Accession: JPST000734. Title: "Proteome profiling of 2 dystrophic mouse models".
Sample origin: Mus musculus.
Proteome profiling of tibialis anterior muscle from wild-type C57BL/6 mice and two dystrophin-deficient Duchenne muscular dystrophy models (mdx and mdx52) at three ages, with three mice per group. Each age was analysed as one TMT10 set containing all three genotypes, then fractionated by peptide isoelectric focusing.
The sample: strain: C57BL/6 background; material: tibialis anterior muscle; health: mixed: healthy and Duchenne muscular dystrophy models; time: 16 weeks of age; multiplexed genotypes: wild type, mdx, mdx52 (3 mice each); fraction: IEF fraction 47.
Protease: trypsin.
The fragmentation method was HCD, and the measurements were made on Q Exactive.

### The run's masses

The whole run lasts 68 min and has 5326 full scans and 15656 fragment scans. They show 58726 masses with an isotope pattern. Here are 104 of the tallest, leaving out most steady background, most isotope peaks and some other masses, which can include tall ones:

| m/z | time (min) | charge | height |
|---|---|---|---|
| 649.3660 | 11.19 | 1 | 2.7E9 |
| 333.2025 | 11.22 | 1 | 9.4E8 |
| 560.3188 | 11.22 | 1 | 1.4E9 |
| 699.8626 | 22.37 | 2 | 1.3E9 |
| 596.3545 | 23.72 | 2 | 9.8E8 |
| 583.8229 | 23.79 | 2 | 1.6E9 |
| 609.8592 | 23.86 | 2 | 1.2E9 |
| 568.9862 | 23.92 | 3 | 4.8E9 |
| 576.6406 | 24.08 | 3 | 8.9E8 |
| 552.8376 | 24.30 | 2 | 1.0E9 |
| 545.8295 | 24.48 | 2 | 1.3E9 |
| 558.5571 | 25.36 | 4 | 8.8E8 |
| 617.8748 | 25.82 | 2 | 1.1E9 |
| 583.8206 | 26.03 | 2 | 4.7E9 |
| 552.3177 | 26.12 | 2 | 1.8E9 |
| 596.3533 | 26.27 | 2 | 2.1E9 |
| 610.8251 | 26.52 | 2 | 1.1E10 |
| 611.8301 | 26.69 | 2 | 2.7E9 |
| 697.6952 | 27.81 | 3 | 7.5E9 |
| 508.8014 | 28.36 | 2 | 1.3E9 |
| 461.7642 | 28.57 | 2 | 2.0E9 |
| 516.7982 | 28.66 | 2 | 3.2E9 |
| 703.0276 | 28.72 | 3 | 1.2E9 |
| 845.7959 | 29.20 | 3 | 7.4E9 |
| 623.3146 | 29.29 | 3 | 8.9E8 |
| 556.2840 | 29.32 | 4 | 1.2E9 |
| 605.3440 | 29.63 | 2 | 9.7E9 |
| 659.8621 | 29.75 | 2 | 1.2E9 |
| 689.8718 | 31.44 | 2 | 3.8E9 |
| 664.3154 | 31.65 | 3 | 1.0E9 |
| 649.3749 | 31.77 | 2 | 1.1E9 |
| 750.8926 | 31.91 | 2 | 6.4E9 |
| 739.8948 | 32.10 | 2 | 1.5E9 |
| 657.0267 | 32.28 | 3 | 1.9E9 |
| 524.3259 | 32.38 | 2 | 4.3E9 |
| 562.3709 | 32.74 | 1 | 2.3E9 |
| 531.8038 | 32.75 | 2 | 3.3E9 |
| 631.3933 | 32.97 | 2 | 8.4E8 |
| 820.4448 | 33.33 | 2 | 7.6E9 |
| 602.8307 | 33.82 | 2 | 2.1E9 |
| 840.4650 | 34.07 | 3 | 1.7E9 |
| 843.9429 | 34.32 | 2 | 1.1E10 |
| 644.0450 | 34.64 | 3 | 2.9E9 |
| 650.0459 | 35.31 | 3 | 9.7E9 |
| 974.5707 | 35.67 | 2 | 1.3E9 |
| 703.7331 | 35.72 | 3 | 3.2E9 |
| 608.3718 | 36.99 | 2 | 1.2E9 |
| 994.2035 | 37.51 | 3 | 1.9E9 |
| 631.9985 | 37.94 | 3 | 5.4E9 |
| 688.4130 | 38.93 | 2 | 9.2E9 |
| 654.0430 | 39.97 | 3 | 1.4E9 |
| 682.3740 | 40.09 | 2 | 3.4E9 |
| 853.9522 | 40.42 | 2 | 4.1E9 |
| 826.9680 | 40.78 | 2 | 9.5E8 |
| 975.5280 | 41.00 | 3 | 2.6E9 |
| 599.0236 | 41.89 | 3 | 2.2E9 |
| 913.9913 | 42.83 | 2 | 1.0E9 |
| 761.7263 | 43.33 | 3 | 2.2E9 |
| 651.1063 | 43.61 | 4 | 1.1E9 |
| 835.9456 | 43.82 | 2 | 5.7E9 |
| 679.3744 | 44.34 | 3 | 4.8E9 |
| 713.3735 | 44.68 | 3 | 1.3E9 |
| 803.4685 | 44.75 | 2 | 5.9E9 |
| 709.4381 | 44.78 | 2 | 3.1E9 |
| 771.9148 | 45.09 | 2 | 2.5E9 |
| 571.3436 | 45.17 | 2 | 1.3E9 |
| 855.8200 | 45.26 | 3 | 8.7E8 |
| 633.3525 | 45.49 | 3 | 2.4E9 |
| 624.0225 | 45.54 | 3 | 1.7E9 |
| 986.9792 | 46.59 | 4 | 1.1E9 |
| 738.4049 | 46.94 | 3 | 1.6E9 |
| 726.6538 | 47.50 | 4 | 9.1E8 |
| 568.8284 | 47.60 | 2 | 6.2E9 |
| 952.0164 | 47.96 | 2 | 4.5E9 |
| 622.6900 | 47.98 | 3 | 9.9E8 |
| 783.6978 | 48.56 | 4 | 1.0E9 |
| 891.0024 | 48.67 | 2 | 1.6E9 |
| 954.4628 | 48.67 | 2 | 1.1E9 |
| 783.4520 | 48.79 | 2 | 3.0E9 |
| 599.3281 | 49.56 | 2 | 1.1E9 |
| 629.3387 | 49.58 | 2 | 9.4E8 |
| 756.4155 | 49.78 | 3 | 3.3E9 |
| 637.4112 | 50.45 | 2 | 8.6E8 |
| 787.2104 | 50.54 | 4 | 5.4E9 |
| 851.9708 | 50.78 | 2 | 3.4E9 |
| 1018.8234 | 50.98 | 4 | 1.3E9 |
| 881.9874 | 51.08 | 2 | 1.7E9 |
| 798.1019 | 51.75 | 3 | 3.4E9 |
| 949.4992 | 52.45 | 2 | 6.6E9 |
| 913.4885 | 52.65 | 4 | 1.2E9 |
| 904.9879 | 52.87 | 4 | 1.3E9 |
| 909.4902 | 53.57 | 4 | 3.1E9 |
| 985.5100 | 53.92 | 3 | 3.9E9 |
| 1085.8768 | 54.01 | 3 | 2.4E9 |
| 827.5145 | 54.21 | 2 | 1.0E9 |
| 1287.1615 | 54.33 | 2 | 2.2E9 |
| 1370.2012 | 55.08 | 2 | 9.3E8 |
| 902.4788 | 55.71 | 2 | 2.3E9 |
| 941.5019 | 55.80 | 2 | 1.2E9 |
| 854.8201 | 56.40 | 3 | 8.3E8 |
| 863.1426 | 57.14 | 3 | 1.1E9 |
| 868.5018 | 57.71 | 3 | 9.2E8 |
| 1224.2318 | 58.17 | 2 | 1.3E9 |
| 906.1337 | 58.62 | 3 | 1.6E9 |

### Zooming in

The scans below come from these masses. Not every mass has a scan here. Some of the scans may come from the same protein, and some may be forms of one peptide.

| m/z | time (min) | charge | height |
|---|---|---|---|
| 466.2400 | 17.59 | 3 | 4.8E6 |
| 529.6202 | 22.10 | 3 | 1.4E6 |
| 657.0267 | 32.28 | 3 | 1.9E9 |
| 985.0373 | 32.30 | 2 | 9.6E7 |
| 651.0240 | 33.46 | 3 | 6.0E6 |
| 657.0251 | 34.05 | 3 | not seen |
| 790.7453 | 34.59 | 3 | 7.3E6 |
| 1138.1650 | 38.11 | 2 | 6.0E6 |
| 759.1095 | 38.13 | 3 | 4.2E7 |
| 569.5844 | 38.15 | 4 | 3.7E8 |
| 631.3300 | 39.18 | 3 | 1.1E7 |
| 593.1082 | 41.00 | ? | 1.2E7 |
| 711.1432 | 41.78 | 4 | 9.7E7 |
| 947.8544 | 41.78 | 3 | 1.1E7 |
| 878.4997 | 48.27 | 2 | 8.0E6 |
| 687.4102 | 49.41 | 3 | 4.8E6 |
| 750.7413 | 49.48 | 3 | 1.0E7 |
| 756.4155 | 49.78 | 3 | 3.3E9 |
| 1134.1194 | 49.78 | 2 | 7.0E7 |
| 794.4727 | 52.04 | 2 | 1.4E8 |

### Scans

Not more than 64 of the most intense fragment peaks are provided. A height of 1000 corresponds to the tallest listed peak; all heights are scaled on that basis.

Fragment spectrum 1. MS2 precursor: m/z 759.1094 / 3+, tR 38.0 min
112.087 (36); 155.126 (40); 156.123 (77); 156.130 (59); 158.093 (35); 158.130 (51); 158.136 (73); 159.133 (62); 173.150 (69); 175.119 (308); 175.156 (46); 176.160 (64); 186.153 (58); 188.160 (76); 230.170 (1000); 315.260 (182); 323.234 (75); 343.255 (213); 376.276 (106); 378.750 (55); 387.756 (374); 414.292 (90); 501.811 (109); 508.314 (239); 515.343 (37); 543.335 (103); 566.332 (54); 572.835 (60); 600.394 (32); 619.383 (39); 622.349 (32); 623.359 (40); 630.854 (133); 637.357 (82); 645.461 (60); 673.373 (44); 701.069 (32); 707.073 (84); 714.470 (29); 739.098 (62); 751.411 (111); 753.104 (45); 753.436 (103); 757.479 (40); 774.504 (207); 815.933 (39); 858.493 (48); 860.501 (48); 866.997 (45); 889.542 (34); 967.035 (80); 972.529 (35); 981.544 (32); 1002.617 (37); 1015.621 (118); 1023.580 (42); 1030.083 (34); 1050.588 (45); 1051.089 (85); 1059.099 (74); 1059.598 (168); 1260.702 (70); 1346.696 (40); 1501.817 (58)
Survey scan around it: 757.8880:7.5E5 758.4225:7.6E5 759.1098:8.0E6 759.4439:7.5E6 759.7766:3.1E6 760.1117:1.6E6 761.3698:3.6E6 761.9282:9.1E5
Proposed peptide: [+229.1629]-IAEK[+229.1629]DEEIDQ[+0.9840]LK[+229.1629]R
Estimated probability: 0.99
From: Myosin-4 (Myh4, Q5SX39) (or a close relative)
Peaks accounted for:
112.087 (36) = R-NH3 immonium; 155.126 (40) = ?; 156.123 (77) = ?; 156.130 (59) = ?; 158.093 (35) = y1-NH3; 158.130 (51) = ?; 158.136 (73) = ?; 159.133 (62) = ?; 173.150 (69) = ?; 175.119 (308) = y1; 175.156 (46) = ?; 176.160 (64) = ?; 186.153 (58) = ?; 188.160 (76) = ?; 230.170 (1000) = tag ion; 315.260 (182) = a1; 323.234 (75) = y3²⁺; 343.255 (213) = b1; 376.276 (106) = ?; 378.750 (55) = ?; 387.756 (374) = y4²⁺; 414.292 (90) = b2; 501.811 (109) = y6²⁺; 508.314 (239) = b5²⁺; 515.343 (37) = a3; 543.335 (103) = b3; 566.332 (54) = y7²⁺; 572.835 (60) = b6²⁺; 600.394 (32) = internal Q[+0.9840]LK[+229.1629]; 619.383 (39) = ?; 622.349 (32) = ?; 623.359 (40) = ?; 630.854 (133) = y8²⁺; 637.357 (82) = b7²⁺; 645.461 (60) = y3; 673.373 (44) = internal AEK[+229.1629]D; 701.069 (32) = ?; 707.073 (84) = ?; 714.470 (29) = ?; 739.098 (62) = ?; 751.411 (111) = b9²⁺; 753.104 (45) = precursor-H2O³⁺; 753.436 (103) = precursor-NH3³⁺; 757.479 (40) = y4-NH3; 774.504 (207) = y4; 815.933 (39) = b10²⁺; 858.493 (48) = ?; 860.501 (48) = ?; 866.997 (45) = y10²⁺; 889.542 (34) = ?; 967.035 (80) = y12²⁺; 972.529 (35) = ?; 981.544 (32) = ?; 1002.617 (37) = y6; 1015.621 (118) = b5; 1023.580 (42) = ?; 1030.083 (34) = ?; 1050.588 (45) = ?; 1051.089 (85) = ?; 1059.099 (74) = ?; 1059.598 (168) = ?; 1260.702 (70) = y8; 1346.696 (40) = ?; 1501.817 (58) = b9

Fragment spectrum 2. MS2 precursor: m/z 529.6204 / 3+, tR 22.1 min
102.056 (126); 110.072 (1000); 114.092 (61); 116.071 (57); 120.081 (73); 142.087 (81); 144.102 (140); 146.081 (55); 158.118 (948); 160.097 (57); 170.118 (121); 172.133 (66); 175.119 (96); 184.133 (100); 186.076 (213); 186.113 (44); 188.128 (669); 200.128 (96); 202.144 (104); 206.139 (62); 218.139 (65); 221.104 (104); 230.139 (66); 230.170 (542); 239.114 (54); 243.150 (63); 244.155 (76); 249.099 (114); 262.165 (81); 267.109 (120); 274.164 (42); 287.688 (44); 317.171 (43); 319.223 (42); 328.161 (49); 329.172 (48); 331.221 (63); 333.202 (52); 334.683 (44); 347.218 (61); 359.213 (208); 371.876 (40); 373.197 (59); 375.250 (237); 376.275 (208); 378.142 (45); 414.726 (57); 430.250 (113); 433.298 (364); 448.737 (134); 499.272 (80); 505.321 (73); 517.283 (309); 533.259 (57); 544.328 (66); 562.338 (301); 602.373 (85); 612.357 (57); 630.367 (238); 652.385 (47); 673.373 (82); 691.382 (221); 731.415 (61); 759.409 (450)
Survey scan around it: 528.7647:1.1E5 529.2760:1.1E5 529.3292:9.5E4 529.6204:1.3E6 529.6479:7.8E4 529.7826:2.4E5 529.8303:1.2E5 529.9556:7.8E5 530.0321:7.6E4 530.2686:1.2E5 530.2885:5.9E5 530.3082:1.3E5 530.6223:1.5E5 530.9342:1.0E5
Proposed peptide: [+229.1629]-EASLEHEEGK[+229.1629]
Estimated probability: 0.99
From: Myosin-4 (Myh4, Q5SX39) (or a close relative)
Peaks accounted for:
102.056 (126) = E immonium; 110.072 (1000) = H immonium; 114.092 (61) = ?; 116.071 (57) = ?; 120.081 (73) = ?; 142.087 (81) = ?; 144.102 (140) = ?; 146.081 (55) = ?; 158.118 (948) = ?; 160.097 (57) = ?; 170.118 (121) = ?; 172.133 (66) = ?; 175.119 (96) = ?; 184.133 (100) = ?; 186.076 (213) = ?; 186.113 (44) = ?; 188.128 (669) = ?; 200.128 (96) = ?; 202.144 (104) = ?; 206.139 (62) = ?; 218.139 (65) = ?; 221.104 (104) = ?; 230.139 (66) = ?; 230.170 (542) = tag ion; 239.114 (54) = internal EH-CO; 243.150 (63) = ?; 244.155 (76) = ?; 249.099 (114) = internal EH-H2O; 262.165 (81) = ?; 267.109 (120) = internal EH; 274.164 (42) = ?; 287.688 (44) = ?; 317.171 (43) = ?; 319.223 (42) = ?; 328.161 (49) = ?; 329.172 (48) = ?; 331.221 (63) = a1; 333.202 (52) = ?; 334.683 (44) = ?; 347.218 (61) = ?; 359.213 (208) = b1; 371.876 (40) = ?; 373.197 (59) = ?; 375.250 (237) = ?; 376.275 (208) = y1; 378.142 (45) = ?; 414.726 (57) = y5²⁺; 430.250 (113) = b2; 433.298 (364) = y2; 448.737 (134) = b6²⁺; 499.272 (80) = b3-H2O; 505.321 (73) = ?; 517.283 (309) = b3; 533.259 (57) = ?; 544.328 (66) = y3-H2O; 562.338 (301) = y3; 602.373 (85) = a4; 612.357 (57) = b4-H2O; 630.367 (238) = b4; 652.385 (47) = ?; 673.373 (82) = y4-H2O; 691.382 (221) = y4; 731.415 (61) = a5; 759.409 (450) = b5

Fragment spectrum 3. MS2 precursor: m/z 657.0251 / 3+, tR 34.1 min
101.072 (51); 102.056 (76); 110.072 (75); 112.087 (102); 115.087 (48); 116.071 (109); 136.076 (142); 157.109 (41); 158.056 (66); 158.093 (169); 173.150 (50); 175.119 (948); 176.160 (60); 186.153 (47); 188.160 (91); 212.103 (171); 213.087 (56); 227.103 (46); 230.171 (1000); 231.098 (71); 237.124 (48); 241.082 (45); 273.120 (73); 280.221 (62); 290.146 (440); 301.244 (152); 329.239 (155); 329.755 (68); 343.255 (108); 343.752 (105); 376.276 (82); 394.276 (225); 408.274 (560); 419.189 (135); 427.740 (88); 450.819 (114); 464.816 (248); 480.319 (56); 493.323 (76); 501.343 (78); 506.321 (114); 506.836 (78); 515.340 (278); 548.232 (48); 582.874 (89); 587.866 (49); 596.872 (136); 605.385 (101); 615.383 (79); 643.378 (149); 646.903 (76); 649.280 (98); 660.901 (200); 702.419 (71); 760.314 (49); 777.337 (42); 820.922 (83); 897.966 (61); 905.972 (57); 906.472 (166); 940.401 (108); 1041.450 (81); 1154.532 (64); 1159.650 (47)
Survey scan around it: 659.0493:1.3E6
Proposed peptide: [+229.1629]-VK[+229.1629]ELTYQTEEDR
Estimated probability: 0.99
From: Myosin-4 (Myh4, Q5SX39) (or a close relative)
Peaks accounted for:
101.072 (51) = Q immonium; 102.056 (76) = E immonium; 110.072 (75) = ?; 112.087 (102) = R-NH3 immonium; 115.087 (48) = ?; 116.071 (109) = ?; 136.076 (142) = Y immonium; 157.109 (41) = y1-H2O; 158.056 (66) = ?; 158.093 (169) = y1-NH3; 173.150 (50) = ?; 175.119 (948) = y1; 176.160 (60) = ?; 186.153 (47) = ?; 188.160 (91) = ?; 212.103 (171) = ?; 213.087 (56) = internal TE-H2O; 227.103 (46) = ?; 230.171 (1000) = tag ion; 231.098 (71) = internal TE; 237.124 (48) = ?; 241.082 (45) = ?; 273.120 (73) = y2-NH3; 280.221 (62) = ?; 290.146 (440) = y2; 301.244 (152) = a1; 329.239 (155) = b1; 329.755 (68) = ?; 343.255 (108) = ?; 343.752 (105) = b2²⁺; 376.276 (82) = ?; 394.276 (225) = ?; 408.274 (560) = b3²⁺; 419.189 (135) = y3; 427.740 (88) = ?; 450.819 (114) = ?; 464.816 (248) = b4²⁺; 480.319 (56) = ?; 493.323 (76) = ?; 501.343 (78) = ?; 506.321 (114) = ?; 506.836 (78) = ?; 515.340 (278) = b5²⁺; 548.232 (48) = y4; 582.874 (89) = ?; 587.866 (49) = b6-H2O²⁺; 596.872 (136) = b6²⁺; 605.385 (101) = ?; 615.383 (79) = ?; 643.378 (149) = ?; 646.903 (76) = ?; 649.280 (98) = y5; 660.901 (200) = b7²⁺; 702.419 (71) = b8-H2O²⁺; 760.314 (49) = y6-NH3; 777.337 (42) = y6; 820.922 (83) = y11²⁺; 897.966 (61) = ?; 905.972 (57) = ?; 906.472 (166) = ?; 940.401 (108) = y7; 1041.450 (81) = y8; 1154.532 (64) = y9; 1159.650 (47) = ?

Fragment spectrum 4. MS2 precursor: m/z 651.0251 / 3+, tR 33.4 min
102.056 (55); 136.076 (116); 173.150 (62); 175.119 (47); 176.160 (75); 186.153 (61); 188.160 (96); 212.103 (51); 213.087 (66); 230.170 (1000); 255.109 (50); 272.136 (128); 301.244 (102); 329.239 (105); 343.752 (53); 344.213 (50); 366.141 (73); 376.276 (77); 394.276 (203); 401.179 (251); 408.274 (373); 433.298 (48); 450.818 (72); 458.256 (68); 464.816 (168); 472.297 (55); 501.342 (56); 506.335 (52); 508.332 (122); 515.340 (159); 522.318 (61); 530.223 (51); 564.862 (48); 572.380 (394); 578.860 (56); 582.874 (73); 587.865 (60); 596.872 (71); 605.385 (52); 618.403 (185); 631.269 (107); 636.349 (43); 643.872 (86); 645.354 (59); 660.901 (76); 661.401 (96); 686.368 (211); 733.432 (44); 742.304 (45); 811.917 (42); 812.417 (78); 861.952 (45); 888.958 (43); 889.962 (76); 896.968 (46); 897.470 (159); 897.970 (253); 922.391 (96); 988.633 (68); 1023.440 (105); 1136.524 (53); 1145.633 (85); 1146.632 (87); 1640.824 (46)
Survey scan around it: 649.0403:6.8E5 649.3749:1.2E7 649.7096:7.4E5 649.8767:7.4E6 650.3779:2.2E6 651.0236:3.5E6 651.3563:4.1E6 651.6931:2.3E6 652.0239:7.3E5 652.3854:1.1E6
Relative to scan 3, the neutral mass is about 18.00 Da lighter. The peaks in common include that scan's b1, b2²⁺, b3²⁺, b4²⁺, b5²⁺, b6²⁺, b7²⁺ and y1. Moved by the same mass: scan 3's y3 to 401.18, y4 to 530.22, y5 to 631.27, y7 to 922.39, y8 to 1023.44.
Proposed peptide: [+229.1629]-VK[+229.1629]ELTYQTEED[-18.0106]R
Estimated probability: 0.90
From: Myosin-4 (Myh4, Q5SX39) (or a close relative)
Peaks accounted for:
102.056 (55) = E immonium; 136.076 (116) = Y immonium; 173.150 (62) = ?; 175.119 (47) = y1; 176.160 (75) = ?; 186.153 (61) = ?; 188.160 (96) = ?; 212.103 (51) = ?; 213.087 (66) = ?; 230.170 (1000) = tag ion; 255.109 (50) = y2-NH3; 272.136 (128) = y2; 301.244 (102) = a1; 329.239 (105) = b1; 343.752 (53) = b2²⁺; 344.213 (50) = ?; 366.141 (73) = ?; 376.276 (77) = ?; 394.276 (203) = ?; 401.179 (251) = y3; 408.274 (373) = b3²⁺; 433.298 (48) = ?; 450.818 (72) = ?; 458.256 (68) = ?; 464.816 (168) = b4²⁺; 472.297 (55) = ?; 501.342 (56) = ?; 506.335 (52) = b5-H2O²⁺; 508.332 (122) = ?; 515.340 (159) = b5²⁺; 522.318 (61) = ?; 530.223 (51) = y4; 564.862 (48) = ?; 572.380 (394) = ?; 578.860 (56) = ?; 582.874 (73) = ?; 587.865 (60) = b6-H2O²⁺; 596.872 (71) = b6²⁺; 605.385 (52) = ?; 618.403 (185) = ?; 631.269 (107) = y5; 636.349 (43) = ?; 643.872 (86) = ?; 645.354 (59) = precursor-NH3³⁺; 660.901 (76) = b7²⁺; 661.401 (96) = b7²⁺ isotope; 686.368 (211) = ?; 733.432 (44) = ?; 742.304 (45) = y6-NH3; 811.917 (42) = y11²⁺; 812.417 (78) = y11²⁺ isotope; 861.952 (45) = ?; 888.958 (43) = ?; 889.962 (76) = ?; 896.968 (46) = ?; 897.470 (159) = ?; 897.970 (253) = ?; 922.391 (96) = y7; 988.633 (68) = ?; 1023.440 (105) = y8; 1136.524 (53) = y9; 1145.633 (85) = ?; 1146.632 (87) = ?; 1640.824 (46) = ?

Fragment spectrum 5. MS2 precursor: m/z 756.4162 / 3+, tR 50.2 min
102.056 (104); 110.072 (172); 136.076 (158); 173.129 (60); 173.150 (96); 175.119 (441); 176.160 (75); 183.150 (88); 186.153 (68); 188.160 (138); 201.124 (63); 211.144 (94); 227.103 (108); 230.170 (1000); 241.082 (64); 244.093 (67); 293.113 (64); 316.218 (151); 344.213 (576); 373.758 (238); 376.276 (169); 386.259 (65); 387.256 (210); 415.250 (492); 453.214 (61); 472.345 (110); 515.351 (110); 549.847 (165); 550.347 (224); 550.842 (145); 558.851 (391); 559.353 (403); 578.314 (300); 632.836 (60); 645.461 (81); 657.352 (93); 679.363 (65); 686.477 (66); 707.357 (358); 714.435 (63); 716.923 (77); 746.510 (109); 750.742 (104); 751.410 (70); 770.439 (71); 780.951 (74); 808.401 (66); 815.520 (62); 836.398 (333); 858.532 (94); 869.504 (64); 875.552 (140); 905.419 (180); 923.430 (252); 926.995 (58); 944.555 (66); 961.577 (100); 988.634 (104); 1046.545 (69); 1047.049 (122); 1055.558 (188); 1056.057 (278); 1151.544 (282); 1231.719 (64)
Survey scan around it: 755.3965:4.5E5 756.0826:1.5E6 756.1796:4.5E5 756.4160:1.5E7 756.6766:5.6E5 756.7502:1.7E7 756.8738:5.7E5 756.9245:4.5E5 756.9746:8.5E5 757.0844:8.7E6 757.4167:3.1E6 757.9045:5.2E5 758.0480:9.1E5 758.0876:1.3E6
Proposed peptide: [+229.1629]-NAYEESLDQLETLK[+229.1629]R
Estimated probability: 0.99
From: Myosin-4 (Myh4, Q5SX39) (or a close relative)
Peaks accounted for:
102.056 (104) = E immonium; 110.072 (172) = ?; 136.076 (158) = Y immonium; 173.129 (60) = internal SL-CO; 173.150 (96) = ?; 175.119 (441) = y1; 176.160 (75) = ?; 183.150 (88) = ?; 186.153 (68) = ?; 188.160 (138) = ?; 201.124 (63) = internal SL; 211.144 (94) = ?; 227.103 (108) = ?; 230.170 (1000) = tag ion; 241.082 (64) = ?; 244.093 (67) = internal DQ; 293.113 (64) = internal YE; 316.218 (151) = a1; 344.213 (576) = b1; 373.758 (238) = y4²⁺; 376.276 (169) = ?; 386.259 (65) = ?; 387.256 (210) = a2; 415.250 (492) = b2; 453.214 (61) = ?; 472.345 (110) = ?; 515.351 (110) = y2-NH3; 549.847 (165) = y7-H2O²⁺; 550.347 (224) = y7-H2O²⁺ isotope; 550.842 (145) = ?; 558.851 (391) = y7²⁺; 559.353 (403) = y7²⁺ isotope; 578.314 (300) = b3; 632.836 (60) = ?; 645.461 (81) = y3; 657.352 (93) = ?; 679.363 (65) = a4; 686.477 (66) = ?; 707.357 (358) = b4; 714.435 (63) = ?; 716.923 (77) = ?; 746.510 (109) = y4; 750.742 (104) = precursor-NH3³⁺; 751.410 (70) = ?; 770.439 (71) = ?; 780.951 (74) = y11²⁺; 808.401 (66) = a5; 815.520 (62) = ?; 836.398 (333) = b5; 858.532 (94) = y5-NH3; 869.504 (64) = ?; 875.552 (140) = y5; 905.419 (180) = b6-H2O; 923.430 (252) = b6; 926.995 (58) = y13²⁺; 944.555 (66) = ?; 961.577 (100) = ?; 988.634 (104) = y6; 1046.545 (69) = ?; 1047.049 (122) = ?; 1055.558 (188) = ?; 1056.057 (278) = ?; 1151.544 (282) = b8; 1231.719 (64) = y8

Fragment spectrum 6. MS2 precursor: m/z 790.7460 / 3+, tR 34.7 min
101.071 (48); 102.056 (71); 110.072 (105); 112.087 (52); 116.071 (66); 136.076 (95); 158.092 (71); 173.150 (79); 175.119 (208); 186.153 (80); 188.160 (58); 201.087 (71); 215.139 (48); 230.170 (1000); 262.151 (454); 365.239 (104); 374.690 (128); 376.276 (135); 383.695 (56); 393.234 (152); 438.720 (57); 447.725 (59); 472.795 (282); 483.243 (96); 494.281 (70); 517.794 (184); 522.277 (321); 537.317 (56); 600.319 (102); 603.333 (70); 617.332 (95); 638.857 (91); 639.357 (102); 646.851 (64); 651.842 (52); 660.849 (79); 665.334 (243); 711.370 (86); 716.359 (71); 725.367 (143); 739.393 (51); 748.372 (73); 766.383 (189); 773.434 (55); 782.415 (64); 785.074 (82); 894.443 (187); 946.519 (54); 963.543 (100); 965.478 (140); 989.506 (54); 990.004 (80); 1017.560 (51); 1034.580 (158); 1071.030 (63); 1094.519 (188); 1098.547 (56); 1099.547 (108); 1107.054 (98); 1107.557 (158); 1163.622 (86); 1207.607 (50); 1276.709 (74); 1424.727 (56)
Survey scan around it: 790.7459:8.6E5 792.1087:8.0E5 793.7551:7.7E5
Proposed peptide: [+229.1629]-YEE[+14.0157]TQAELEASQK[+229.1629]ESR
Estimated probability: 0.90
From: Myosin-4 (Myh4, Q5SX39)
Peaks accounted for:
101.071 (48) = Q immonium; 102.056 (71) = E immonium; 110.072 (105) = ?; 112.087 (52) = R-NH3 immonium; 116.071 (66) = ?; 136.076 (95) = Y immonium; 158.092 (71) = y1-NH3; 173.150 (79) = ?; 175.119 (208) = y1; 186.153 (80) = ?; 188.160 (58) = ?; 201.087 (71) = internal AE; 215.139 (48) = ?; 230.170 (1000) = tag ion; 262.151 (454) = y2; 365.239 (104) = a1; 374.690 (128) = ?; 376.276 (135) = ?; 383.695 (56) = ?; 393.234 (152) = b1; 438.720 (57) = ?; 447.725 (59) = ?; 472.795 (282) = ?; 483.243 (96) = ?; 494.281 (70) = a2; 517.794 (184) = y7²⁺; 522.277 (321) = b2; 537.317 (56) = ?; 600.319 (102) = ?; 603.333 (70) = ?; 617.332 (95) = ?; 638.857 (91) = y9²⁺; 639.357 (102) = y9²⁺ isotope; 646.851 (64) = ?; 651.842 (52) = ?; 660.849 (79) = ?; 665.334 (243) = b3; 711.370 (86) = ?; 716.359 (71) = ?; 725.367 (143) = ?; 739.393 (51) = ?; 748.372 (73) = b4-H2O; 766.383 (189) = b4; 773.434 (55) = ?; 782.415 (64) = ?; 785.074 (82) = precursor-NH3³⁺; 894.443 (187) = b5; 946.519 (54) = y6-NH3; 963.543 (100) = y6; 965.478 (140) = b6; 989.506 (54) = y15²⁺; 990.004 (80) = y15²⁺ isotope; 1017.560 (51) = y7-NH3; 1034.580 (158) = y7; 1071.030 (63) = ?; 1094.519 (188) = b7; 1098.547 (56) = ?; 1099.547 (108) = ?; 1107.054 (98) = ?; 1107.557 (158) = ?; 1163.622 (86) = y8; 1207.607 (50) = b8; 1276.709 (74) = y9; 1424.727 (56) = ?

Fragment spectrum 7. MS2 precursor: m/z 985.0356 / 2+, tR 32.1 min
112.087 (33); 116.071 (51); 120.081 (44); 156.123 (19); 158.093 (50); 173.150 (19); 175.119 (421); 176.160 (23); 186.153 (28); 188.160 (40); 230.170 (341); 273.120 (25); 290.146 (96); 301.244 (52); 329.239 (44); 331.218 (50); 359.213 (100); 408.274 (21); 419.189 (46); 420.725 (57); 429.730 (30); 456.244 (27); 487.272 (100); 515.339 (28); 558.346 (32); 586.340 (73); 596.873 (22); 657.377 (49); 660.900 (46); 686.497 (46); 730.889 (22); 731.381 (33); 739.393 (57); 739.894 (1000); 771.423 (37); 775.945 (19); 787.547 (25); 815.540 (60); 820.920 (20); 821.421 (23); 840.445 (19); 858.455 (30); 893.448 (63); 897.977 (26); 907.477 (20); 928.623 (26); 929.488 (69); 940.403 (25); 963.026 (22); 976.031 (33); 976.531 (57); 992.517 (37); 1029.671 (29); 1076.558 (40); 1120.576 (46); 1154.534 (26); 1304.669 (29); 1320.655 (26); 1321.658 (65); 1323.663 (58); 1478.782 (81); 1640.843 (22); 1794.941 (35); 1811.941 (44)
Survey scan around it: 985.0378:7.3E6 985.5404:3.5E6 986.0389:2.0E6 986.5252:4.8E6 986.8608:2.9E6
Same neutral mass as scan 3, in a different charge state, but 2 min earlier. Shared peaks include that scan's b6²⁺, b7²⁺, y1, y2, y3, y7, y9 and y11²⁺.
Proposed peptide: [+229.1629]-VK[+229.1629]ELTYQTEEDR
Estimated probability: 0.99
From: Myosin-4 (Myh4, Q5SX39) (or a close relative)
Peaks accounted for:
112.087 (33) = R-NH3 immonium; 116.071 (51) = ?; 120.081 (44) = ?; 156.123 (19) = ?; 158.093 (50) = y1-NH3; 173.150 (19) = ?; 175.119 (421) = y1; 176.160 (23) = ?; 186.153 (28) = ?; 188.160 (40) = ?; 230.170 (341) = tag ion; 273.120 (25) = y2-NH3; 290.146 (96) = y2; 301.244 (52) = a1; 329.239 (44) = b1; 331.218 (50) = ?; 359.213 (100) = ?; 408.274 (21) = ?; 419.189 (46) = y3; 420.725 (57) = ?; 429.730 (30) = ?; 456.244 (27) = ?; 487.272 (100) = ?; 515.339 (28) = ?; 558.346 (32) = ?; 586.340 (73) = ?; 596.873 (22) = b6²⁺; 657.377 (49) = ?; 660.900 (46) = b7²⁺; 686.497 (46) = b2; 730.889 (22) = ?; 731.381 (33) = ?; 739.393 (57) = ?; 739.894 (1000) = ?; 771.423 (37) = ?; 775.945 (19) = b9²⁺; 787.547 (25) = a3; 815.540 (60) = b3; 820.920 (20) = y11²⁺; 821.421 (23) = y11²⁺ isotope; 840.445 (19) = ?; 858.455 (30) = ?; 893.448 (63) = ?; 897.977 (26) = b11²⁺; 907.477 (20) = ?; 928.623 (26) = b4; 929.488 (69) = ?; 940.403 (25) = y7; 963.026 (22) = ?; 976.031 (33) = precursor-H2O²⁺; 976.531 (57) = precursor-NH3²⁺; 992.517 (37) = ?; 1029.671 (29) = b5; 1076.558 (40) = ?; 1120.576 (46) = ?; 1154.534 (26) = y9; 1304.669 (29) = ?; 1320.655 (26) = ?; 1321.658 (65) = ?; 1323.663 (58) = ?; 1478.782 (81) = ?; 1640.843 (22) = y11; 1794.941 (35) = b11; 1811.941 (44) = ?

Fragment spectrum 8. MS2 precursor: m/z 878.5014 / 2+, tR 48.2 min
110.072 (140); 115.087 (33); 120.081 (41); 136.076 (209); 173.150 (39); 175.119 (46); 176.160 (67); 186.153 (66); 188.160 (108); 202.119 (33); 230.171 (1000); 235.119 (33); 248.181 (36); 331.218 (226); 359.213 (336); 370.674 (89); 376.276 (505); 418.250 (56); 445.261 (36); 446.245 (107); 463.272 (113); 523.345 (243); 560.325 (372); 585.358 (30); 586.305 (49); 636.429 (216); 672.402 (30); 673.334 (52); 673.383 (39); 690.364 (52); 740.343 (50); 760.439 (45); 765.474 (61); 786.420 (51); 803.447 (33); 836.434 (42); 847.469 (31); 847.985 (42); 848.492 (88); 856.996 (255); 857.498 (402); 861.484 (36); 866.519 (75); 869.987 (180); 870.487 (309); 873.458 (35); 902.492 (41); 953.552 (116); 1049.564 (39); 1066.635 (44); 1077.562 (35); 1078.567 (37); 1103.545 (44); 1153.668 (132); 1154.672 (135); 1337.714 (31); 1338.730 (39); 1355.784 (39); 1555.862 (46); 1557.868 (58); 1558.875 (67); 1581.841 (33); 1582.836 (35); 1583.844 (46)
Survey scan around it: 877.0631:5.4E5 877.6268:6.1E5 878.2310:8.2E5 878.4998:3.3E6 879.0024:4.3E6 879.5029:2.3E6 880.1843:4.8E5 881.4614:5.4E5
Proposed peptide: [+229.1629]-ESR[+0.9840]SLSTELFK[+229.1629]
Estimated probability: 0.45
Close rivals: [+229.1629]-ESR[+0.9840]SLSTEIFK[+229.1629] - 0.45
Mass alone cannot separate the I and L versions.
From: Myosin-4 (Myh4, Q5SX39) (or a close relative)
Peaks accounted for (first sequence):
110.072 (140) = ?; 115.087 (33) = ?; 120.081 (41) = F immonium; 136.076 (209) = ?; 173.150 (39) = ?; 175.119 (46) = ?; 176.160 (67) = ?; 186.153 (66) = ?; 188.160 (108) = ?; 202.119 (33) = ?; 230.171 (1000) = tag ion; 235.119 (33) = ?; 248.181 (36) = ?; 331.218 (226) = a1; 359.213 (336) = b1; 370.674 (89) = ?; 376.276 (505) = y1; 418.250 (56) = a2; 445.261 (36) = ?; 446.245 (107) = b2; 463.272 (113) = ?; 523.345 (243) = y2; 560.325 (372) = ?; 585.358 (30) = ?; 586.305 (49) = b3-NH3; 636.429 (216) = y3; 672.402 (30) = ?; 673.334 (52) = b4-NH3; 673.383 (39) = ?; 690.364 (52) = b4; 740.343 (50) = ?; 760.439 (45) = ?; 765.474 (61) = y4; 786.420 (51) = b5-NH3; 803.447 (33) = b5; 836.434 (42) = ?; 847.469 (31) = ?; 847.985 (42) = ?; 848.492 (88) = ?; 856.996 (255) = ?; 857.498 (402) = ?; 861.484 (36) = ?; 866.519 (75) = y5; 869.987 (180) = precursor-NH3²⁺; 870.487 (309) = precursor-NH3²⁺ isotope; 873.458 (35) = b6-NH3; 902.492 (41) = ?; 953.552 (116) = y6; 1049.564 (39) = ?; 1066.635 (44) = y7; 1077.562 (35) = ?; 1078.567 (37) = ?; 1103.545 (44) = b8-NH3; 1153.668 (132) = y8; 1154.672 (135) = y8 isotope; 1337.714 (31) = ?; 1338.730 (39) = ?; 1355.784 (39) = ?; 1555.862 (46) = ?; 1557.868 (58) = ?; 1558.875 (67) = ?; 1581.841 (33) = ?; 1582.836 (35) = ?; 1583.844 (46) = ?

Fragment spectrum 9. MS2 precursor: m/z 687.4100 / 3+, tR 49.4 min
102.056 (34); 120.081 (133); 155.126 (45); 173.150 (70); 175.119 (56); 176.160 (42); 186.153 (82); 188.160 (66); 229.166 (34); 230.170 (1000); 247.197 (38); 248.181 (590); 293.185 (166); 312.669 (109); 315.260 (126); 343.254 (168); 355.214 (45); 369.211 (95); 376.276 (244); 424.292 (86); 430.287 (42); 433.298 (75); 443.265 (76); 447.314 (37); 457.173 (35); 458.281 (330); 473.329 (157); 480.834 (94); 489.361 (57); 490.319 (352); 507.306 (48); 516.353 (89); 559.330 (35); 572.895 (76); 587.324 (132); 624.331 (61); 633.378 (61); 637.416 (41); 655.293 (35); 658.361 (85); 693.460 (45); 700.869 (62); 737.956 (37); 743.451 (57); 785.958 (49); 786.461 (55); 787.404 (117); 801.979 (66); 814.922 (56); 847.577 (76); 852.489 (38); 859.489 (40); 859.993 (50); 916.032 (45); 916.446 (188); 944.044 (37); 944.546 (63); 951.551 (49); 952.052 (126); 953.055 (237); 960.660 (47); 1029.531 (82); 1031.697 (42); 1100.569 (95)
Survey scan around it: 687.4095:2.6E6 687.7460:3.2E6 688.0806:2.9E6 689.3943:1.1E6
Proposed peptide: [+229.1629]-LDEAEQ[+0.9840]LALK[+229.1629]GGK[+229.1629]
Estimated probability: 0.50
Close rivals: [+229.1629]-LDEAEQ[+0.9840]IALK[+229.1629]GGK[+229.1629] - 0.50
Mass alone cannot separate the I and L versions.
From: Myosin-4 (Myh4, Q5SX39) (or a close relative)
Peaks accounted for (first sequence):
102.056 (34) = E immonium; 120.081 (133) = ?; 155.126 (45) = ?; 173.150 (70) = ?; 175.119 (56) = ?; 176.160 (42) = ?; 186.153 (82) = ?; 188.160 (66) = ?; 229.166 (34) = ?; 230.170 (1000) = tag ion; 247.197 (38) = ?; 248.181 (590) = ?; 293.185 (166) = ?; 312.669 (109) = ?; 315.260 (126) = a1; 343.254 (168) = b1; 355.214 (45) = ?; 369.211 (95) = ?; 376.276 (244) = y1; 424.292 (86) = y4²⁺; 430.287 (42) = a2; 433.298 (75) = y2; 443.265 (76) = ?; 447.314 (37) = ?; 457.173 (35) = ?; 458.281 (330) = b2; 473.329 (157) = ?; 480.834 (94) = y5²⁺; 489.361 (57) = ?; 490.319 (352) = y3; 507.306 (48) = ?; 516.353 (89) = y6²⁺; 559.330 (35) = a3; 572.895 (76) = y7²⁺; 587.324 (132) = b3; 624.331 (61) = ?; 633.378 (61) = ?; 637.416 (41) = y8²⁺; 655.293 (35) = ?; 658.361 (85) = b4; 693.460 (45) = ?; 700.869 (62) = ?; 737.956 (37) = ?; 743.451 (57) = ?; 785.958 (49) = b10²⁺; 786.461 (55) = b10²⁺ isotope; 787.404 (117) = b5; 801.979 (66) = y11²⁺; 814.922 (56) = ?; 847.577 (76) = y4; 852.489 (38) = ?; 859.489 (40) = y12²⁺; 859.993 (50) = y12²⁺ isotope; 916.032 (45) = ?; 916.446 (188) = b6; 944.044 (37) = ?; 944.546 (63) = ?; 951.551 (49) = ?; 952.052 (126) = ?; 953.055 (237) = ?; 960.660 (47) = y5; 1029.531 (82) = b7; 1031.697 (42) = y6; 1100.569 (95) = b8

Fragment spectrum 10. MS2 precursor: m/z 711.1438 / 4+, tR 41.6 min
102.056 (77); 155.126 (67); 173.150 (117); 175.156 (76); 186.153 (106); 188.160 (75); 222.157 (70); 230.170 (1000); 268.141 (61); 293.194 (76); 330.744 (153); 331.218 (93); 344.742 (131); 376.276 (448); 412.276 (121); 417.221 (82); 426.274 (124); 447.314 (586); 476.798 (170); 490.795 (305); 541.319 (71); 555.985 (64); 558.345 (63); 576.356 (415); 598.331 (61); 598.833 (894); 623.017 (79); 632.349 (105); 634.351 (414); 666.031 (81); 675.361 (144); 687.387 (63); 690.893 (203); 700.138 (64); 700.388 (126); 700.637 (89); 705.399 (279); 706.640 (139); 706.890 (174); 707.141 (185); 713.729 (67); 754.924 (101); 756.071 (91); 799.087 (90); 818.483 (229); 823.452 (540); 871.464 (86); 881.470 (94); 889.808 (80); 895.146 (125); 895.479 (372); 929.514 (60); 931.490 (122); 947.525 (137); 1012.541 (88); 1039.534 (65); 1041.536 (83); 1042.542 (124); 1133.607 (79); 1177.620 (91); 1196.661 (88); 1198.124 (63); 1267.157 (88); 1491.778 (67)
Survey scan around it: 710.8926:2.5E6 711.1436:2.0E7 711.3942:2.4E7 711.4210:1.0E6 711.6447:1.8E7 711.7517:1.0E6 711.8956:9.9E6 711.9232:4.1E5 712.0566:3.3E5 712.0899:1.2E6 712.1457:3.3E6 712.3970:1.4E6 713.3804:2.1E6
Proposed peptide: [+229.1629]-TK[+229.1629]YETDAIQRTEELEEAK[+229.1629]
Estimated probability: 0.99
From: Myosin-4 (Myh4, Q5SX39) (or a close relative)
Peaks accounted for:
102.056 (77) = E immonium; 155.126 (67) = ?; 173.150 (117) = ?; 175.156 (76) = ?; 186.153 (106) = ?; 188.160 (75) = ?; 222.157 (70) = ?; 230.170 (1000) = tag ion; 268.141 (61) = ?; 293.194 (76) = ?; 330.744 (153) = ?; 331.218 (93) = b1; 344.742 (131) = b2²⁺; 376.276 (448) = y1; 412.276 (121) = ?; 417.221 (82) = ?; 426.274 (124) = b3²⁺; 447.314 (586) = y2; 476.798 (170) = ?; 490.795 (305) = b4²⁺; 541.319 (71) = b5²⁺; 555.985 (64) = ?; 558.345 (63) = y3-H2O; 576.356 (415) = y3; 598.331 (61) = ?; 598.833 (894) = b6²⁺; 623.017 (79) = ?; 632.349 (105) = b12³⁺; 634.351 (414) = b7²⁺; 666.031 (81) = ?; 675.361 (144) = b13³⁺; 687.387 (63) = y4-H2O; 690.893 (203) = b8²⁺; 700.138 (64) = ?; 700.388 (126) = ?; 700.637 (89) = ?; 705.399 (279) = y4; 706.640 (139) = precursor-H2O⁴⁺; 706.890 (174) = precursor-NH3⁴⁺; 707.141 (185) = precursor-NH3⁴⁺ isotope; 713.729 (67) = ?; 754.924 (101) = b9²⁺; 756.071 (91) = b15³⁺; 799.087 (90) = b16³⁺; 818.483 (229) = y5; 823.452 (540) = y12²⁺; 871.464 (86) = ?; 881.470 (94) = ?; 889.808 (80) = ?; 895.146 (125) = ?; 895.479 (372) = ?; 929.514 (60) = y6-H2O; 931.490 (122) = y14²⁺; 947.525 (137) = y6; 1012.541 (88) = b13²⁺; 1039.534 (65) = ?; 1041.536 (83) = ?; 1042.542 (124) = ?; 1133.607 (79) = b15²⁺; 1177.620 (91) = y8; 1196.661 (88) = b6; 1198.124 (63) = b16²⁺; 1267.157 (88) = ?; 1491.778 (67) = ?

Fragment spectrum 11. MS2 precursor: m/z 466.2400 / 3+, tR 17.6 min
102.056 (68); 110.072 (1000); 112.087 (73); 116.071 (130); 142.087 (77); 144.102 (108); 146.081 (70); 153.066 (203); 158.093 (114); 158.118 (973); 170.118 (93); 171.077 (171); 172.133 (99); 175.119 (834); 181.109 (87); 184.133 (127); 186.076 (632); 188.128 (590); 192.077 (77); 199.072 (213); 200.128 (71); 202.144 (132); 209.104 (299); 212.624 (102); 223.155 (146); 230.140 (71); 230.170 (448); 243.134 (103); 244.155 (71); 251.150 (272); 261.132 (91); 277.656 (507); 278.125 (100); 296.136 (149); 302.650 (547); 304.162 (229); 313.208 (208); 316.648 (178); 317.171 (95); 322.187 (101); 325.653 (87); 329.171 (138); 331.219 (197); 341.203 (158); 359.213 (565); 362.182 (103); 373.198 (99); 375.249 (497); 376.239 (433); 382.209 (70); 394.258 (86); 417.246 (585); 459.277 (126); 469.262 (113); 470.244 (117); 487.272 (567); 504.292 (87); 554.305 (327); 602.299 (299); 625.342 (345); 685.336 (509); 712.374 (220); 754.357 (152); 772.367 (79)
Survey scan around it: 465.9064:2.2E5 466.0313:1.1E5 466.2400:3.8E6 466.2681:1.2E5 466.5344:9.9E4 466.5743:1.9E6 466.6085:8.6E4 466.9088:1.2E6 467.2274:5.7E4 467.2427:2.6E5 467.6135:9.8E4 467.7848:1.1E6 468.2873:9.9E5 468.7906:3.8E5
Proposed peptide: [+229.1629]-EQDT[-18.0106]SAHLER
Estimated probability: 0.70
Close rivals: [+229.1629]-EQD[-18.0106]TSAHLER - 0.10; [+229.1629]-EQDTS[-18.0106]AHLER - 0.05
The site of the modification is ambiguous.
From: Myosin-4 (Myh4, Q5SX39) (or a close relative)
Peaks accounted for (first sequence):
102.056 (68) = E immonium; 110.072 (1000) = H immonium; 112.087 (73) = R-NH3 immonium; 116.071 (130) = ?; 142.087 (77) = ?; 144.102 (108) = ?; 146.081 (70) = ?; 153.066 (203) = internal T[-18.0106]S-H2O; 158.093 (114) = y1-NH3; 158.118 (973) = ?; 170.118 (93) = ?; 171.077 (171) = internal T[-18.0106]S; 172.133 (99) = ?; 175.119 (834) = y1; 181.109 (87) = internal AH-CO; 184.133 (127) = ?; 186.076 (632) = ?; 188.128 (590) = ?; 192.077 (77) = ?; 199.072 (213) = internal DT[-18.0106]; 200.128 (71) = ?; 202.144 (132) = ?; 209.104 (299) = internal AH; 212.624 (102) = ?; 223.155 (146) = internal HL-CO; 230.140 (71) = ?; 230.170 (448) = tag ion; 243.134 (103) = internal LE; 244.155 (71) = ?; 251.150 (272) = internal HL; 261.132 (91) = ?; 277.656 (507) = y4²⁺; 278.125 (100) = internal SAH-H2O; 296.136 (149) = internal SAH; 302.650 (547) = ?; 304.162 (229) = y2; 313.208 (208) = ?; 316.648 (178) = ?; 317.171 (95) = ?; 322.187 (101) = internal AHL; 325.653 (87) = ?; 329.171 (138) = ?; 331.219 (197) = a1; 341.203 (158) = ?; 359.213 (565) = b1; 362.182 (103) = ?; 373.198 (99) = ?; 375.249 (497) = ?; 376.239 (433) = ?; 382.209 (70) = ?; 394.258 (86) = ?; 417.246 (585) = y3; 459.277 (126) = a2; 469.262 (113) = b2-H2O; 470.244 (117) = b2-NH3; 487.272 (567) = b2; 504.292 (87) = ?; 554.305 (327) = y4; 602.299 (299) = b3; 625.342 (345) = y5; 685.336 (509) = b4; 712.374 (220) = y6; 754.357 (152) = b5-H2O; 772.367 (79) = b5

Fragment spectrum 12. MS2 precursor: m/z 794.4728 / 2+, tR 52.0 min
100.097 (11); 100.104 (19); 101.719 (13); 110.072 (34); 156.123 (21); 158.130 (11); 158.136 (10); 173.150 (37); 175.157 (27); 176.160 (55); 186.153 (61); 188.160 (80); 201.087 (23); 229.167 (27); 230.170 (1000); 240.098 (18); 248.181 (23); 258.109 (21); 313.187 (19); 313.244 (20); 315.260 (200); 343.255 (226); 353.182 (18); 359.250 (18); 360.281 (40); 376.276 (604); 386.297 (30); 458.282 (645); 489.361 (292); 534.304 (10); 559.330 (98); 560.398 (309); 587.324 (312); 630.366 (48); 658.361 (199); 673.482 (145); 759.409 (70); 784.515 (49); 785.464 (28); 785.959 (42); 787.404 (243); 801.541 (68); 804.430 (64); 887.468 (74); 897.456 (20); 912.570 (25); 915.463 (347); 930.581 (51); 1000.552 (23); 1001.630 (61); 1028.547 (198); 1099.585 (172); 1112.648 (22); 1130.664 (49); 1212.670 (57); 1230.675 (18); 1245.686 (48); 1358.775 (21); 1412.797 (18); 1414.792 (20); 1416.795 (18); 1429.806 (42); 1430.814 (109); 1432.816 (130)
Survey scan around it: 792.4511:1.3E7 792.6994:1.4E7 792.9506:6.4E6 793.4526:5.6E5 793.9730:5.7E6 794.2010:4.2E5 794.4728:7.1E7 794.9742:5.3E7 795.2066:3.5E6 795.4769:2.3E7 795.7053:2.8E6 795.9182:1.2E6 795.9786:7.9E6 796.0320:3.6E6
Proposed peptide: [+229.1629]-LDEAEQLALK[+229.1629]
Estimated probability: 0.50
Close rivals: [+229.1629]-LDEAEQIALK[+229.1629] - 0.50
Mass alone cannot separate the I and L versions.
From: Myosin-4 (Myh4, Q5SX39) (or a close relative)
Peaks accounted for (first sequence):
100.097 (11) = ?; 100.104 (19) = ?; 101.719 (13) = ?; 110.072 (34) = ?; 156.123 (21) = ?; 158.130 (11) = ?; 158.136 (10) = ?; 173.150 (37) = ?; 175.157 (27) = ?; 176.160 (55) = ?; 186.153 (61) = ?; 188.160 (80) = ?; 201.087 (23) = internal EA; 229.167 (27) = ?; 230.170 (1000) = tag ion; 240.098 (18) = internal EQ-H2O; 248.181 (23) = ?; 258.109 (21) = internal EQ; 313.187 (19) = internal QLA; 313.244 (20) = ?; 315.260 (200) = a1; 343.255 (226) = b1; 353.182 (18) = ?; 359.250 (18) = y1-NH3; 360.281 (40) = ?; 376.276 (604) = y1; 386.297 (30) = ?; 458.282 (645) = b2; 489.361 (292) = y2; 534.304 (10) = ?; 559.330 (98) = a3; 560.398 (309) = y3; 587.324 (312) = b3; 630.366 (48) = a4; 658.361 (199) = b4; 673.482 (145) = y4; 759.409 (70) = a5; 784.515 (49) = y5-NH3; 785.464 (28) = precursor-H2O²⁺; 785.959 (42) = precursor-NH3²⁺; 787.404 (243) = b5; 801.541 (68) = y5; 804.430 (64) = ?; 887.468 (74) = a6; 897.456 (20) = b6-H2O; 912.570 (25) = y6-H2O; 915.463 (347) = b6; 930.581 (51) = y6; 1000.552 (23) = a7; 1001.630 (61) = ?; 1028.547 (198) = b7; 1099.585 (172) = b8; 1112.648 (22) = y8-H2O; 1130.664 (49) = y8; 1212.670 (57) = b9; 1230.675 (18) = ?; 1245.686 (48) = y9; 1358.775 (21) = ?; 1412.797 (18) = ?; 1414.792 (20) = ?; 1416.795 (18) = ?; 1429.806 (42) = ?; 1430.814 (109) = ?; 1432.816 (130) = ?

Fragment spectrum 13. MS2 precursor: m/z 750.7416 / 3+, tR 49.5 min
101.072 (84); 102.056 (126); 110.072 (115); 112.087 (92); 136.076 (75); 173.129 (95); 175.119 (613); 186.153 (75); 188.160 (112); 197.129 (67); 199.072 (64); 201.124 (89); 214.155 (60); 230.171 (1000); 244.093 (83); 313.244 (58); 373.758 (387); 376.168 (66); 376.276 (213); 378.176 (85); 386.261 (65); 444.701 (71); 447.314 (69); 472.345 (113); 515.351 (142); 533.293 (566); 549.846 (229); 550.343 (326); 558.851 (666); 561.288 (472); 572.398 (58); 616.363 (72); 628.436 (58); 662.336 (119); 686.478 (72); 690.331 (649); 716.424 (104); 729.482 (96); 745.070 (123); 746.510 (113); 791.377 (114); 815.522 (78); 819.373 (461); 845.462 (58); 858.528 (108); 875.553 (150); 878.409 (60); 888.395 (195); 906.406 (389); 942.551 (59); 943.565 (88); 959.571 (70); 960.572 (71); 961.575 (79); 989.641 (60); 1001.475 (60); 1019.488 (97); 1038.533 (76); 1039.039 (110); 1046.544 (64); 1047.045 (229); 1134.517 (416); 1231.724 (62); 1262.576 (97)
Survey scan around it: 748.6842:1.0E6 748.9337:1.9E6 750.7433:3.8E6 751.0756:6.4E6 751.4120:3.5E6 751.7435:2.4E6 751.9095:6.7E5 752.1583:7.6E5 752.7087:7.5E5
Against scan 5, the neutral mass is about 17.02 Da lighter. The peaks in common include that scan's y1, y4, y4²⁺, y5, y7²⁺ and y8. Moved by the same mass: that scan's b3 to 561.29, b4 to 690.33, b5 to 819.37, b6 to 906.41, b8 to 1134.52.
Proposed peptide: [+229.1629]-N[-17.0265]AYEESLDQLETLK[+229.1629]R
Estimated probability: 0.70
From: Myosin-4 (Myh4, Q5SX39) (or a close relative), if the peptide is right
Peaks accounted for:
101.072 (84) = Q immonium; 102.056 (126) = E immonium; 110.072 (115) = ?; 112.087 (92) = R-NH3 immonium; 136.076 (75) = Y immonium; 173.129 (95) = internal SL-CO; 175.119 (613) = y1; 186.153 (75) = ?; 188.160 (112) = ?; 197.129 (67) = ?; 199.072 (64) = ?; 201.124 (89) = internal SL; 214.155 (60) = ?; 230.171 (1000) = tag ion; 244.093 (83) = internal DQ; 313.244 (58) = ?; 373.758 (387) = y4²⁺; 376.168 (66) = ?; 376.276 (213) = ?; 378.176 (85) = ?; 386.261 (65) = ?; 444.701 (71) = ?; 447.314 (69) = ?; 472.345 (113) = ?; 515.351 (142) = y2-NH3; 533.293 (566) = a3; 549.846 (229) = y7-H2O²⁺; 550.343 (326) = y7-NH3²⁺; 558.851 (666) = y7²⁺; 561.288 (472) = b3; 572.398 (58) = internal TLK[+229.1629]; 616.363 (72) = y8²⁺; 628.436 (58) = y3-NH3; 662.336 (119) = a4; 686.478 (72) = ?; 690.331 (649) = b4; 716.424 (104) = y10²⁺; 729.482 (96) = y4-NH3; 745.070 (123) = precursor-NH3³⁺; 746.510 (113) = y4; 791.377 (114) = a5; 815.522 (78) = ?; 819.373 (461) = b5; 845.462 (58) = y12²⁺; 858.528 (108) = y5-NH3; 875.553 (150) = y5; 878.409 (60) = a6; 888.395 (195) = b6-H2O; 906.406 (389) = b6; 942.551 (59) = ?; 943.565 (88) = ?; 959.571 (70) = ?; 960.572 (71) = ?; 961.575 (79) = ?; 989.641 (60) = ?; 1001.475 (60) = b7-H2O; 1019.488 (97) = b7; 1038.533 (76) = ?; 1039.039 (110) = ?; 1046.544 (64) = ?; 1047.045 (229) = ?; 1134.517 (416) = b8; 1231.724 (62) = y8; 1262.576 (97) = b9

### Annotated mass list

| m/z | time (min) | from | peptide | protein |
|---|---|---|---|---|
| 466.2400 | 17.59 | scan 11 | [+229.1629]-EQDT[-18.0106]SAHLER (site uncertain) | Myh4 (or a close relative) |
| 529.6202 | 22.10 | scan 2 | [+229.1629]-EASLEHEEGK[+229.1629] | Myh4 (or a close relative) |
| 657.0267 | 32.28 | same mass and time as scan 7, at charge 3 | [+229.1629]-VK[+229.1629]ELTYQTEEDR | Myh4 (or a close relative) |
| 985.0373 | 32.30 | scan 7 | [+229.1629]-VK[+229.1629]ELTYQTEEDR | Myh4 (or a close relative) |
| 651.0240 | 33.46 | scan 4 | [+229.1629]-VK[+229.1629]ELTYQTEED[-18.0106]R | Myh4 (or a close relative) |
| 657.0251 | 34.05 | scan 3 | [+229.1629]-VK[+229.1629]ELTYQTEEDR | Myh4 (or a close relative) |
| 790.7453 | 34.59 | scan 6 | [+229.1629]-YEE[+14.0157]TQAELEASQK[+229.1629]ESR | Myh4 |
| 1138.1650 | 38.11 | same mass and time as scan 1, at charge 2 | [+229.1629]-IAEK[+229.1629]DEEIDQ[+0.9840]LK[+229.1629]R | Myh4 (or a close relative) |
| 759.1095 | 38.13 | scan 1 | [+229.1629]-IAEK[+229.1629]DEEIDQ[+0.9840]LK[+229.1629]R | Myh4 (or a close relative) |
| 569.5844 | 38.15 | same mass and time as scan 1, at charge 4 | [+229.1629]-IAEK[+229.1629]DEEIDQ[+0.9840]LK[+229.1629]R | Myh4 (or a close relative) |
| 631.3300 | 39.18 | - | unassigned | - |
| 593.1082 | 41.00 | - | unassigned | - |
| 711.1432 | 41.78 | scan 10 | [+229.1629]-TK[+229.1629]YETDAIQRTEELEEAK[+229.1629] | Myh4 (or a close relative) |
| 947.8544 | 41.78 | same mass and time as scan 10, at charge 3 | [+229.1629]-TK[+229.1629]YETDAIQRTEELEEAK[+229.1629] | Myh4 (or a close relative) |
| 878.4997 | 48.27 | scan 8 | [+229.1629]-ESR[+0.9840]SLSTELFK[+229.1629] (I or L uncertain) | Myh4 (or a close relative) |
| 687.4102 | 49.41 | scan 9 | [+229.1629]-LDEAEQ[+0.9840]LALK[+229.1629]GGK[+229.1629] (I or L uncertain) | Myh4 (or a close relative) |
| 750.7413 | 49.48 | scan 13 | [+229.1629]-N[-17.0265]AYEESLDQLETLK[+229.1629]R (uncertain) | Myh4 (or a close relative), if the peptide is right |
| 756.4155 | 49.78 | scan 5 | [+229.1629]-NAYEESLDQLETLK[+229.1629]R | Myh4 (or a close relative) |
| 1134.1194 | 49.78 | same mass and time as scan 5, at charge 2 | [+229.1629]-NAYEESLDQLETLK[+229.1629]R | Myh4 (or a close relative) |
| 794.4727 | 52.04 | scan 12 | [+229.1629]-LDEAEQLALK[+229.1629] (I or L uncertain) | Myh4 (or a close relative) |

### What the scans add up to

- Scans 1, 2, 3, 4, 5, 6, 7, 8, 9, 10, 11 and 12: 10 peptides of Myosin-4 (Myh4, Q5SX39). These scans cover residues 1377-1394, 1464-1487, 1490-1504, 1552-1561, 1580-1592, 1776-1785, 1801-1813 and 1851-1862 of its 1939 residues. 9 of the peptides could also come from a close relative. Scan 13 may belong here too.